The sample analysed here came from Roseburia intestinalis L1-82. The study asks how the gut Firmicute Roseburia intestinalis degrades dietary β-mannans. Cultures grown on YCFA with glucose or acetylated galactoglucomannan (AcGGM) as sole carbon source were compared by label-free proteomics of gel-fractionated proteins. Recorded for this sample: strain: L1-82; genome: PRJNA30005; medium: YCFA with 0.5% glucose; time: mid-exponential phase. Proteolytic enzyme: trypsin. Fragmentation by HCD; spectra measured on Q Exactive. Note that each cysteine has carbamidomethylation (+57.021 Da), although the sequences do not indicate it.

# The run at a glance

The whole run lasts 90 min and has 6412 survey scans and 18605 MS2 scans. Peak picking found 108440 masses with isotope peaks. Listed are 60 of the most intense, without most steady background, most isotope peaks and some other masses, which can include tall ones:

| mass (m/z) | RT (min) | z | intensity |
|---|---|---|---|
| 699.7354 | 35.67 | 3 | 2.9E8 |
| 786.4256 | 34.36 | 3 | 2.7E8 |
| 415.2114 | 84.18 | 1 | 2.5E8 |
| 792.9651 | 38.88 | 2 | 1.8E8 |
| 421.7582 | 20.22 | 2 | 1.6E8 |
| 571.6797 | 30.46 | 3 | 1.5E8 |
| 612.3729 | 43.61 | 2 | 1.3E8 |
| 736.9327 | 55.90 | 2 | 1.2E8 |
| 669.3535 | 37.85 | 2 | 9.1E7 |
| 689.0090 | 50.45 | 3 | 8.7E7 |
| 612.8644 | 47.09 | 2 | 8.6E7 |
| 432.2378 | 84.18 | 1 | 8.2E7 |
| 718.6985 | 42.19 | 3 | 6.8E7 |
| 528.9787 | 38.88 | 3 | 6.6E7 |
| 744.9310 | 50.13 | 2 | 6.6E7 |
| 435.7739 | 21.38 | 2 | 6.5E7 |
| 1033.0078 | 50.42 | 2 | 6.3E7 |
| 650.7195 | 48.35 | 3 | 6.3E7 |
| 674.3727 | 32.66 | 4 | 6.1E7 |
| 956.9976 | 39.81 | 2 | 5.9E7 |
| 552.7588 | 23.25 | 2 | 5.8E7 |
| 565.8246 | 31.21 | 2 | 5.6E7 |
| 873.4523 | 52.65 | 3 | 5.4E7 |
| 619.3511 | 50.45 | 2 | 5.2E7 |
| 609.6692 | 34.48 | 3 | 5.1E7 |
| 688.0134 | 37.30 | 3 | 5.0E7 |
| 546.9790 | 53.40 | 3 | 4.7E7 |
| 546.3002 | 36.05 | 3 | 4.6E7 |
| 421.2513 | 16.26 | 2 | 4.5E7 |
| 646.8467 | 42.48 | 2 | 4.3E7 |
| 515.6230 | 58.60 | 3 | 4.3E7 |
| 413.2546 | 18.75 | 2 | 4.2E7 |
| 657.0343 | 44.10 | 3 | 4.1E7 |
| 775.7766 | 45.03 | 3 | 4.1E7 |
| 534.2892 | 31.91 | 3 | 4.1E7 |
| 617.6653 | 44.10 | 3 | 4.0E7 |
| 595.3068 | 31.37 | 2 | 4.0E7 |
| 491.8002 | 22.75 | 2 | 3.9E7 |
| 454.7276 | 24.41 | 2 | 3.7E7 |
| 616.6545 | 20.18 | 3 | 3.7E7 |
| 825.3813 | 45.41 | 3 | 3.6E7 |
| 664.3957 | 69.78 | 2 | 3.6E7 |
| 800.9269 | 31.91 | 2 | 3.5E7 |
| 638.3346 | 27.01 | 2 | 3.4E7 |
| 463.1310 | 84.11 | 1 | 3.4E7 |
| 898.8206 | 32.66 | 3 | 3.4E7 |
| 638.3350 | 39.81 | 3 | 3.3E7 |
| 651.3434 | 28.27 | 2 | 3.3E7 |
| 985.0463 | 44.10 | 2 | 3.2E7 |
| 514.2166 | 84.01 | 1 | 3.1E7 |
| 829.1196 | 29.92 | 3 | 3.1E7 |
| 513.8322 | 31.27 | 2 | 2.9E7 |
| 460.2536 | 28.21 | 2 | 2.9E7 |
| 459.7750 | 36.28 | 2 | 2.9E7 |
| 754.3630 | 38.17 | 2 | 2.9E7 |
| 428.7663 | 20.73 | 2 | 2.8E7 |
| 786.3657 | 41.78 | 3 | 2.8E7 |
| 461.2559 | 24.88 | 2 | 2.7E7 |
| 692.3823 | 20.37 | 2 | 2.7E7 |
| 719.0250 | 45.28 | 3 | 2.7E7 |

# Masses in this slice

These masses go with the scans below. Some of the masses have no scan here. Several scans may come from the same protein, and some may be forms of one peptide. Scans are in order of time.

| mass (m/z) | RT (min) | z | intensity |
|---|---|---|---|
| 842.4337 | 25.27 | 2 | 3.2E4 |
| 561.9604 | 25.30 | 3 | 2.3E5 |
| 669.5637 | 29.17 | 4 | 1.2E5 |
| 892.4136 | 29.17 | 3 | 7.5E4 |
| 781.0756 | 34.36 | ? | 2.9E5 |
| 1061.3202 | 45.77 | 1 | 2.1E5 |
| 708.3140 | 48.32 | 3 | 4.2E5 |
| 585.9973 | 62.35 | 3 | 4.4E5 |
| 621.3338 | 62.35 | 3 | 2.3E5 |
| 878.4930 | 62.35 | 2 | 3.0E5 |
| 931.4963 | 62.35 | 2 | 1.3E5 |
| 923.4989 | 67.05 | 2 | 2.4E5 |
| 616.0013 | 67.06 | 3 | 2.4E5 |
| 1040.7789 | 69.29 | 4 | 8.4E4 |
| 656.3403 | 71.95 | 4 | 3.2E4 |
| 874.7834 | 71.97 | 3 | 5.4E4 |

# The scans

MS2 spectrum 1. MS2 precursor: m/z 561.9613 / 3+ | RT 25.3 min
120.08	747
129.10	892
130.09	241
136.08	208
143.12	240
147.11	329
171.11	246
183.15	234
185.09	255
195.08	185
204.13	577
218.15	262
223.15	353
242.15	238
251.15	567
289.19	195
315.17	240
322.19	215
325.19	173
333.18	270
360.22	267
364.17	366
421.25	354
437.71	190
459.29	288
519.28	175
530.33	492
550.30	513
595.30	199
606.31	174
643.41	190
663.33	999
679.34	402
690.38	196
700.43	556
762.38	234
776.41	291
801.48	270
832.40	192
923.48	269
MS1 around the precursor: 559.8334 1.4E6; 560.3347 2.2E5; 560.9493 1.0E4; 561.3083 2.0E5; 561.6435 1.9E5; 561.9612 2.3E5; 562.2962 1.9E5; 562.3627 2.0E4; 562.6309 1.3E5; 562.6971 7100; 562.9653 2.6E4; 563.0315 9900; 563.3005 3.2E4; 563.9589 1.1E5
Fragment ions: 147.11: y1+ +K, 204.13: y2+ +G, 333.18: y3+ +E, 519.28: y5+ +SV, 606.31: y6+ +S, 663.33: y7+ +G, 776.41: y8+ +L, 923.48: y9+ +F, 595.30: y11++ +HE, 325.19: b3+ +NPI, 129.10: y1-H2O+, 130.09: y1-NH3+, 315.17: y3-H2O+, 195.08: b2-NH3+, 120.08: F immonium
Shortlist:
- NPIVAHEFLGSSVEGK, probability 0.99
Likely interfering peptide: HLAVEETTTGLAVAAAK (3+), giving 218.15: y2+, 251.15: b2+, 289.19: y3+, 322.19: b3+, 360.22: y4+, 421.25: b4+, 459.29: y5+, 530.33: y6+, 550.30: b5+, 643.41: y7+, 679.34: b6+, 700.43: y8+, 801.48: y9+

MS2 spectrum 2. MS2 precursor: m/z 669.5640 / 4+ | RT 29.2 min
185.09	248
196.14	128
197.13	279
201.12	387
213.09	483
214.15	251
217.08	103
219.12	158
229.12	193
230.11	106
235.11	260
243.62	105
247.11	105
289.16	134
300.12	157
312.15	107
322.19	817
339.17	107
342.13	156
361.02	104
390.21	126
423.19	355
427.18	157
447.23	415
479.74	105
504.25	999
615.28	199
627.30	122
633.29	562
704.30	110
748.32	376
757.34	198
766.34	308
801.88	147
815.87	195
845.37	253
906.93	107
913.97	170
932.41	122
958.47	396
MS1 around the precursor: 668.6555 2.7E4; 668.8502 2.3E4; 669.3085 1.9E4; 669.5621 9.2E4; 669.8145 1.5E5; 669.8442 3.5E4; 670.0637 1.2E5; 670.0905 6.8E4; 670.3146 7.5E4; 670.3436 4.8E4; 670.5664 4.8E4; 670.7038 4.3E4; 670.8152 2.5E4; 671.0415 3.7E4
Fragment ions: 289.16: y2+ +NR, 390.21: y3+ +T, 447.23: y4+ +G, 504.25: y5+ +G, 633.29: y6+ +E, 748.32: y7+ +D, 845.37: y8+ +P, 423.19: y8++, 932.41: y9+ +S, 229.12: b2+ +EV, 627.30: b11++, 766.34: b13++ +MM(+15.99), 815.87: b14++ +V, 243.62: y5-H2O++, 615.28: y6-H2O+, 312.15: b3-H2O+, 427.18: b4-H2O+, 757.34: b13-H2O++, 906.93: b16-H2O++, 201.12: a2+, 185.09: internal SP, 213.09: internal PD, 217.08: internal TD, 219.12: internal M(+15.99)V-CO, 247.11: internal M(+15.99)V, 300.12: internal SPD, 342.13: internal PDE
Shortlist:
- EVTDLKIDSDHMM(+15.99)VISPDEGGTNR, probability 0.60
- EVTDLKIDSDHM(+15.99)MVISPDEGGTNR, probability 0.40
The doubt is over which residue is modified.

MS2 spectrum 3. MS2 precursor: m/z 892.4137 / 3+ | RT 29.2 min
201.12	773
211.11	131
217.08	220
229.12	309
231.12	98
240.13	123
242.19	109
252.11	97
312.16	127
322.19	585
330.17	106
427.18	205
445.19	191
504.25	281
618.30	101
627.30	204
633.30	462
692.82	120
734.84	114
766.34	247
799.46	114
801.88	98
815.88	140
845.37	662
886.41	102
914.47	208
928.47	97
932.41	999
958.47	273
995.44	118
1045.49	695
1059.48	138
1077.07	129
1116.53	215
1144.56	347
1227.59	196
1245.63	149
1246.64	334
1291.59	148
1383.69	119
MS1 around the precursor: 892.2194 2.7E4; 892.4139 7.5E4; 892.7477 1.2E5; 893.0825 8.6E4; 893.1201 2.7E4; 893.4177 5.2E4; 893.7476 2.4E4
Fragment ions: 504.25: y5+, 633.30: y6+ +E, 845.37: y8+ +PD, 932.41: y9+ +S, 1045.49: y10+ +I, 1144.56: y11+ +V, 1291.59: y12+ +M(+15.99), 995.44: y18++, 1059.48: y19++ +K, 229.12: b2+ +EV, 330.17: b3+ +T, 445.19: b4+ +D, 799.46: b7+ +LKI, 914.47: b8+ +D, 1116.53: b10+ +SD, 627.30: b11++ +H, 692.82: b12++ +M, 766.34: b13++ +M(+15.99), 815.88: b14++ +V, 1227.59: y12-CH4SO+, 211.11: b2-H2O+, 312.16: b3-H2O+, 427.18: b4-H2O+, 618.30: b11-H2O++, 201.12: a2+, 886.41: p-H2O+++, 217.08: internal TD, 242.19: internal LK
Shortlist:
- EVTDLKIDSDHMM(+15.99)VISPDEGGTNR, probability 0.99

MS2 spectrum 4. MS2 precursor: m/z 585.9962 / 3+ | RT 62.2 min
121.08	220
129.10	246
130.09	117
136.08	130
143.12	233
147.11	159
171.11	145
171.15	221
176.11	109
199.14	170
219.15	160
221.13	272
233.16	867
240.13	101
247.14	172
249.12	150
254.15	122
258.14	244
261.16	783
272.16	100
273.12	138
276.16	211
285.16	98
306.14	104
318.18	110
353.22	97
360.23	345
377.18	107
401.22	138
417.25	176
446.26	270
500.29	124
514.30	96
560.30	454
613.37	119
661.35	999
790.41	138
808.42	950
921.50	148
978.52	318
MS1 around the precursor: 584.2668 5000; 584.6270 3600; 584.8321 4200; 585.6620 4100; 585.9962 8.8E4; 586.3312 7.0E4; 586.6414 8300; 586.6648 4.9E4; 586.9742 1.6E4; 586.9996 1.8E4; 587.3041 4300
Fragment ions: 147.11: y1+ +K, 276.16: y2+ +E, 446.26: y4+ +GL, 560.30: y5+ +N, 661.35: y6+ +T, 808.42: y7+ +F, 921.50: y8+ +L, 978.52: y9+ +G, 261.16: b2+ +IF, 360.23: b3+ +V, 129.10: y1-H2O+, 130.09: y1-NH3+, 258.14: y2-H2O+, 790.41: y7-H2O+, 613.37: b6-H2O+, 233.16: a2+, 143.12: internal VA-CO, 171.11: internal VA, 171.15: internal VV-CO, 199.14: internal VV, 219.15: internal FV-CO, 221.13: internal TF-CO, 247.14: internal FV, 249.12: internal TF, 254.15: internal VAT-H2O, 272.16: internal VAT, 273.12: internal TNG, 285.16: internal NGL, 306.14: internal TFG, 318.18: internal FGL, 377.18: internal ATFG, 417.25: internal FVVA
Shortlist:
- IFVVATFGLFTNGLEK, probability 0.99

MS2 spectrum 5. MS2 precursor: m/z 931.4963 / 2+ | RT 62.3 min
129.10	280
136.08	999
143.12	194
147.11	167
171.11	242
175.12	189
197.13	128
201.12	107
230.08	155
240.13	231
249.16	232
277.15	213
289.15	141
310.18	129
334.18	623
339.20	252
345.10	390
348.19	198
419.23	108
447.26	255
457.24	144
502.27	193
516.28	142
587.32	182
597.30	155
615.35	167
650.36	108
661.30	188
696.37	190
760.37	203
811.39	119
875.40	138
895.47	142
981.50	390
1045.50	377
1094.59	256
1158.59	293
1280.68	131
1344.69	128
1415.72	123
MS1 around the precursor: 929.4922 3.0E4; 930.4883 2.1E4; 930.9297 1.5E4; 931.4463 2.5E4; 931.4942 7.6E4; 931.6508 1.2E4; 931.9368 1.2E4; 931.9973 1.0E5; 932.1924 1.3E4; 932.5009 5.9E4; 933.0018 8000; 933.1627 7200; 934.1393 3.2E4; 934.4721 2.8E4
Fragment ions: 147.11: y1+ +K, 310.18: y2+ +Y, 457.24: y3+ +F, 661.30: y5+ +GM(+15.99), 760.37: y6+ +V, 875.40: y7+ +D, 1045.50: y9+ +GL, 1158.59: y10+ +L, 1344.69: y12+ +SV, 1415.72: y13+ +A, 171.11: b2+ +AV, 334.18: b3+ +Y, 447.26: b4+ +L, 129.10: y1-H2O+, 597.30: y5-CH4SO+, 696.37: y6-CH4SO+, 811.39: y7-CH4SO+, 981.50: y9-CH4SO+, 1094.59: y10-CH4SO+, 1280.68: y12-CH4SO+, 587.32: b6-H2O+, 143.12: a2+, 249.16: internal YL-CO, 277.15: internal YL, 348.19: internal YLA, 136.08: Y immonium
Shortlist:
- AVYLASVLGLDVGM(+15.99)FYK, probability 0.99

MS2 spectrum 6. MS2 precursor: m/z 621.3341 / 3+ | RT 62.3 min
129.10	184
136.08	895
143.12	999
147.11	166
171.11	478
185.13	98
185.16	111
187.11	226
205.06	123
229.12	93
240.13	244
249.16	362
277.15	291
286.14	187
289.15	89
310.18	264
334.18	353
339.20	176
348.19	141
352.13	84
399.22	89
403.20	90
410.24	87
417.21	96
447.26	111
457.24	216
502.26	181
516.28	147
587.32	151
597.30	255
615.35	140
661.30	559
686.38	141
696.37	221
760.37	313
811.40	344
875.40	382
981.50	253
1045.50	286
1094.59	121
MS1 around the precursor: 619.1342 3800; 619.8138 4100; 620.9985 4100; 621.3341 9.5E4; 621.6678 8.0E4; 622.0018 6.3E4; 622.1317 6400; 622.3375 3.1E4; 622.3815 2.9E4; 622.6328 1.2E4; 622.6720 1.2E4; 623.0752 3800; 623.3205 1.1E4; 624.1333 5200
The same neutral mass as scan 5, at another charge and at about the same time. Recurring here: scan 5's b4+, y1+, y2+, y3+, y5+, y6+, y7+ and y9+.
Fragment ions: 147.11: y1+ +K, 310.18: y2+ +Y, 457.24: y3+ +F, 661.30: y5+ +GM(+15.99), 760.37: y6+ +V, 875.40: y7+ +D, 1045.50: y9+ +GL, 171.11: b2+ +AV, 334.18: b3+ +Y, 447.26: b4+ +L, 129.10: y1-H2O+, 597.30: y5-CH4SO+, 696.37: y6-CH4SO+, 811.40: y7-CH4SO+, 981.50: y9-CH4SO+, 1094.59: y10-CH4SO+, 587.32: b6-H2O+, 686.38: b7-H2O+, 143.12: a2+, 185.13: internal LA, 187.11: internal SV, 205.06: internal GM(+15.99), 229.12: internal LD, 249.16: internal YL-CO, 277.15: internal YL, 286.14: internal GLD, 348.19: internal YLA, 352.13: internal GM(+15.99)F, 399.22: internal LGLD, 136.08: Y immonium
Shortlist:
- AVYLASVLGLDVGM(+15.99)FYK, probability 0.99

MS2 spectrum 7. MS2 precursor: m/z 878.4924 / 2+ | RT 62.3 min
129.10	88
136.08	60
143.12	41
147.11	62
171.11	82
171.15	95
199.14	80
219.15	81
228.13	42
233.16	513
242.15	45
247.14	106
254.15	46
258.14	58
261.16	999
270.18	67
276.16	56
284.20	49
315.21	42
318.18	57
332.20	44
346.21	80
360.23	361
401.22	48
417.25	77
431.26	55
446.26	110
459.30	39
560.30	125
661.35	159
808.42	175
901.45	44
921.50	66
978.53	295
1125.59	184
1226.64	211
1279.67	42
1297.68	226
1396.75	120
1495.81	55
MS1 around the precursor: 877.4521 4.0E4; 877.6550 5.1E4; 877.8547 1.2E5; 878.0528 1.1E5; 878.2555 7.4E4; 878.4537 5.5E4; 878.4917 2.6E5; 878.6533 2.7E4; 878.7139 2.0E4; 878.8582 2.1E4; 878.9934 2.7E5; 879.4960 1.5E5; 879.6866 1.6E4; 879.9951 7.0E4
The same neutral mass as scan 4, in a different charge state and at about the same time. The peaks in common include scan 4's y1+, y2+, y4+, y5+, y6+, y7+, y8+ and y9+.
Fragment ions: 147.11: y1+ +K, 276.16: y2+ +E, 446.26: y4+ +GL, 560.30: y5+ +N, 661.35: y6+ +T, 808.42: y7+ +F, 921.50: y8+ +L, 978.53: y9+ +G, 1125.59: y10+ +F, 1226.64: y11+ +T, 1297.68: y12+ +A, 1396.75: y13+ +V, 1495.81: y14+ +V, 261.16: b2+ +IF, 360.23: b3+ +V, 459.30: b4+ +V, 129.10: y1-H2O+, 258.14: y2-H2O+, 1279.67: y12-H2O+, 233.16: a2+, 143.12: internal VA-CO, 171.11: internal VA, 171.15: internal VV-CO, 199.14: internal VV, 219.15: internal FV-CO, 247.14: internal FV, 270.18: internal VVA, 318.18: internal FGL, 346.21: internal FVV, 417.25: internal FVVA
Shortlist:
- IFVVATFGLFTNGLEK, probability 0.99

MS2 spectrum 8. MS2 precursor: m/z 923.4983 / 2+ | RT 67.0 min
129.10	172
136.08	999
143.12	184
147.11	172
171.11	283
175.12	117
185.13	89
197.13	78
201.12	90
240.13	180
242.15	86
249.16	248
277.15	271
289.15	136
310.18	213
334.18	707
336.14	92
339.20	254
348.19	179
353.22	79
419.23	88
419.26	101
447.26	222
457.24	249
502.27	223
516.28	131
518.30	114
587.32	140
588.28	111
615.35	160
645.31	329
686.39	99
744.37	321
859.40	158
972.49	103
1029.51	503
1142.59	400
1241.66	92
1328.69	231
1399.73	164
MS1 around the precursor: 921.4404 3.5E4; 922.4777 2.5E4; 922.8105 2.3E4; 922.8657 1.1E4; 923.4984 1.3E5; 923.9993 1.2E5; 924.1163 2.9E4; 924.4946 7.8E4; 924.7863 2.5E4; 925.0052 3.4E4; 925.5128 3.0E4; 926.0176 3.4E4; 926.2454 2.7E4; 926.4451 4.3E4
Relative to scan 5, the neutral mass is about 16.00 Da lighter. The peaks in common include that scan's b2+, b3+, b4+, y1+, y2+ and y3+. Moved by the same mass: that scan's y5+ to 645.31, y6+ to 744.37, y7+ to 859.40, y9+ to 1029.51, y10+ to 1142.59.
Fragment ions: 147.11: y1+ +K, 310.18: y2+ +Y, 457.24: y3+ +F, 588.28: y4+ +M, 645.31: y5+ +G, 744.37: y6+ +V, 859.40: y7+ +D, 972.49: y8+ +L, 1029.51: y9+ +G, 1142.59: y10+ +L, 1241.66: y11+ +V, 1328.69: y12+ +S, 1399.73: y13+ +A, 171.11: b2+ +AV, 334.18: b3+ +Y, 447.26: b4+ +L, 518.30: b5+ +A, 129.10: y1-H2O+, 587.32: b6-H2O+, 686.39: b7-H2O+, 143.12: a2+, 419.26: a4+, 185.13: internal LA, 249.16: internal YL-CO, 277.15: internal YL, 336.14: internal GMF, 348.19: internal YLA, 136.08: Y immonium
Shortlist:
- AVYLASVLGLDVGMFYK, probability 0.99

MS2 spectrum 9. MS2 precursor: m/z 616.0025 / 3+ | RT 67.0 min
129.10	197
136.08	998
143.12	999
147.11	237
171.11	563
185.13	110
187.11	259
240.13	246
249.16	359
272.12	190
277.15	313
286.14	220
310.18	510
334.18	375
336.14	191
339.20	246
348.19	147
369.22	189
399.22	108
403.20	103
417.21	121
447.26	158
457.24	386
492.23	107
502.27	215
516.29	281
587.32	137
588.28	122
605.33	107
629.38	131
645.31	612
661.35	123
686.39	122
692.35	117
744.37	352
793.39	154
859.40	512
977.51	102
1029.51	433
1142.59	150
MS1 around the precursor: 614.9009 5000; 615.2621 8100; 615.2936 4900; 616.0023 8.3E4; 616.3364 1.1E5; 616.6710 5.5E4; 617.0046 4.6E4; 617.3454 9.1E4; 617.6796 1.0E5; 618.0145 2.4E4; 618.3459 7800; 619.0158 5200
The same neutral mass as scan 8, at another charge and at about the same time. The peaks in common include scan 8's y2+, y3+, y4+, y5+, y6+, y7+, y9+ and y10+.
Fragment ions: 147.11: y1+ +K, 310.18: y2+ +Y, 457.24: y3+ +F, 588.28: y4+ +M, 645.31: y5+ +G, 744.37: y6+ +V, 859.40: y7+ +D, 1029.51: y9+ +GL, 1142.59: y10+ +L, 171.11: b2+ +AV, 334.18: b3+ +Y, 447.26: b4+ +L, 605.33: b6+ +AS, 129.10: y1-H2O+, 587.32: b6-H2O+, 686.39: b7-H2O+, 143.12: a2+, 185.13: internal LA, 187.11: internal SV, 249.16: internal YL-CO, 272.12: internal DVG, 277.15: internal YL, 286.14: internal GLD, 336.14: internal GMF, 348.19: internal YLA, 399.22: internal LGLD, 136.08: Y immonium
Shortlist:
- AVYLASVLGLDVGMFYK, probability 0.99

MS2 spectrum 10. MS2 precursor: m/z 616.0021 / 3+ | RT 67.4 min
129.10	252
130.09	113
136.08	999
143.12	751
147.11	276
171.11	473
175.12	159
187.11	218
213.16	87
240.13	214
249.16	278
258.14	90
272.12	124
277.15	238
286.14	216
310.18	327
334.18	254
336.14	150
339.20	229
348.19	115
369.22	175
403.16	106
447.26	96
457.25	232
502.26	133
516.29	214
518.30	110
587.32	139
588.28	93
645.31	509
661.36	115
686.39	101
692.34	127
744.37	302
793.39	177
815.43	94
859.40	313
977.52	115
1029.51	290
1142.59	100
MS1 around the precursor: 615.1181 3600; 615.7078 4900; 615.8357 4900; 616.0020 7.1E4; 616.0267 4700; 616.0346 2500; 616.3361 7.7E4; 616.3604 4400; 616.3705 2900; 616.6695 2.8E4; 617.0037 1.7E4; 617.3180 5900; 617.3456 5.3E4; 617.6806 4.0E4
The same precursor as scan 9 and at about the same time. The peaks in common include scan 9's y2+, y3+, y4+, y5+, y6+, y7+, y9+ and y10+.
Fragment ions: 147.11: y1+ +K, 310.18: y2+ +Y, 457.25: y3+ +F, 588.28: y4+ +M, 645.31: y5+ +G, 744.37: y6+ +V, 859.40: y7+ +D, 1029.51: y9+ +GL, 1142.59: y10+ +L, 171.11: b2+ +AV, 334.18: b3+ +Y, 447.26: b4+ +L, 518.30: b5+ +A, 129.10: y1-H2O+, 130.09: y1-NH3+, 587.32: b6-H2O+, 686.39: b7-H2O+, 143.12: a2+, 187.11: internal SV, 213.16: internal VL, 240.13: internal ASV-H2O, 249.16: internal YL-CO, 258.14: internal ASV, 272.12: internal DVG, 277.15: internal YL, 286.14: internal GLD, 336.14: internal GMF, 348.19: internal YLA, 403.16: internal DVGM, 136.08: Y immonium
Shortlist:
- AVYLASVLGLDVGMFYK, probability 0.99

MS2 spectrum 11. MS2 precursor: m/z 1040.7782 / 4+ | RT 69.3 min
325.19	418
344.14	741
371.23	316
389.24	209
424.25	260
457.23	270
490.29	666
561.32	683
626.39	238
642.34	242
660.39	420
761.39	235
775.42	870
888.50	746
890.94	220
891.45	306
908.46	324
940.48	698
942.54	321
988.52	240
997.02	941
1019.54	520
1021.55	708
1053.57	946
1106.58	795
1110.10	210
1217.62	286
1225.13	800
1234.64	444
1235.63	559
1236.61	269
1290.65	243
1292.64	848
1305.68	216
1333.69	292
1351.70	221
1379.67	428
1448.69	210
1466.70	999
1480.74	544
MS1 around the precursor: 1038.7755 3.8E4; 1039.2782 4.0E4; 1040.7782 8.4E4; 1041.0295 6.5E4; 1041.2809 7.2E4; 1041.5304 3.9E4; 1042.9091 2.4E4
Fragment ions: 389.24: y3+ +ELK, 490.29: y4+ +T, 561.32: y5+ +A, 660.39: y6+ +V, 775.42: y7+ +D, 888.50: y8+ +I, 1019.54: y9+ +M, 1106.58: y10+ +S, 1235.63: y11+ +E, 1292.64: y12+ +G, 1379.67: y13+ +S, 1466.70: y14+ +S, 325.19: b3+ +NPI, 424.25: b4+ +V, 761.39: b7+ +AHE, 908.46: b8+ +F, 1021.55: b9+ +L, 1351.70: b13+, 1480.74: b14+ +E, 890.94: b17++ +GKD, 940.48: b18++ +V, 997.02: b19++ +I, 1053.57: b20++ +I, 1110.10: b21++ +I, 1225.13: b23++ +DD, 1290.65: b24++ +M, 371.23: y3-H2O+, 1448.69: y14-H2O+, 1333.69: b13-H2O+, 988.52: b19-NH3++, 344.14: internal IDD, 457.23: internal IIDD, 891.45: b17++ M+1
Shortlist:
- NPIVAHEFLGSSVEGKDVIIIDDMISSGESMIDVATELK selected as M+1, probability 0.99

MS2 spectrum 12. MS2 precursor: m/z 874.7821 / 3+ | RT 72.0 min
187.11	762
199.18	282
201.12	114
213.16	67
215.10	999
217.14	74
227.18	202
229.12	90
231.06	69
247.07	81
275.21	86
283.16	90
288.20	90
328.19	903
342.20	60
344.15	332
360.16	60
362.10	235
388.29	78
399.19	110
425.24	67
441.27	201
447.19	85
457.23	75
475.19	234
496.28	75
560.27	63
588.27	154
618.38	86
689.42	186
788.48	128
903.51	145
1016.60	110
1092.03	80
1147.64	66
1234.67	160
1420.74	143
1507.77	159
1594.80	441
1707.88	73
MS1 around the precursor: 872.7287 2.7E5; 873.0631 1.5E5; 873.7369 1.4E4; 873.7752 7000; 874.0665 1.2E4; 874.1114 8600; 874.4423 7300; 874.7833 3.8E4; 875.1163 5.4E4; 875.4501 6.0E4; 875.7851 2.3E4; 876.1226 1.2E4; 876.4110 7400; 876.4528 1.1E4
Fragment ions: 275.21: y2+ +KK, 388.29: y3+ +L, 618.38: y5+ +TE, 689.42: y6+ +A, 788.48: y7+ +V, 903.51: y8+ +D, 1016.60: y9+ +I, 1147.64: y10+ +M, 1234.67: y11+ +S, 1420.74: y13+ +GE, 1507.77: y14+ +S, 1594.80: y15+ +S, 1707.88: y16+ +I, 215.10: b2+ +DV, 328.19: b3+ +I, 441.27: b4+ +I, 187.11: a2+, 199.18: internal II-CO, 201.12: internal IS, 213.16: internal VI, 227.18: internal II, 229.12: internal ID, 231.06: internal DD, 247.07: internal DM, 342.20: internal IID, 344.15: internal IDD, 360.16: internal DMI, 362.10: internal DDM, 447.19: internal DMIS, 457.23: internal IIDD, 475.19: internal IDDM
Shortlist:
- DVIIIDDMISSGESMIDVATELKK, probability 0.99

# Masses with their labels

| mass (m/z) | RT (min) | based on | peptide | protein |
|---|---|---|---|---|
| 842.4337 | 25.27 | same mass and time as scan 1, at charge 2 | NPIVAHEFLGSSVEGK | prs |
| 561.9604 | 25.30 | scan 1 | NPIVAHEFLGSSVEGK | prs |
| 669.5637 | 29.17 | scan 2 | EVTDLKIDSDHMM(+15.99)VISPDEGGTNR (site uncertain) | prs |
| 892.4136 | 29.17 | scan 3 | EVTDLKIDSDHMM(+15.99)VISPDEGGTNR | prs |
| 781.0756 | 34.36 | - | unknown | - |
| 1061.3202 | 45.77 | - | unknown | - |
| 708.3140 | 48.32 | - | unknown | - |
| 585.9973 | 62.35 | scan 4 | IFVVATFGLFTNGLEK | prs |
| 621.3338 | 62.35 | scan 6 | AVYLASVLGLDVGM(+15.99)FYK | prs |
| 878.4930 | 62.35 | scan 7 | IFVVATFGLFTNGLEK | prs |
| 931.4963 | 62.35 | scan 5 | AVYLASVLGLDVGM(+15.99)FYK | prs |
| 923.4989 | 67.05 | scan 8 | AVYLASVLGLDVGMFYK | prs |
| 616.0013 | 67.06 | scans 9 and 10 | AVYLASVLGLDVGMFYK | prs |
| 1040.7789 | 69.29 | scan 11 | NPIVAHEFLGSSVEGKDVIIIDDMISSGESMIDVATELK selected as M+1 | prs |
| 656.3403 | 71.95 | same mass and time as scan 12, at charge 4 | DVIIIDDMISSGESMIDVATELKK | prs |
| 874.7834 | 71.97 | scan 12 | DVIIIDDMISSGESMIDVATELKK | prs |

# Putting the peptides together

- Scans 1, 2, 3, 4, 5, 6, 7, 8, 9, 10, 11 and 12: 6 peptides of ribose-phosphate diphosphokinase (prs, C7G8B8). These scans cover residues 205-245, 257-296 and 302-317 of its 392 residues.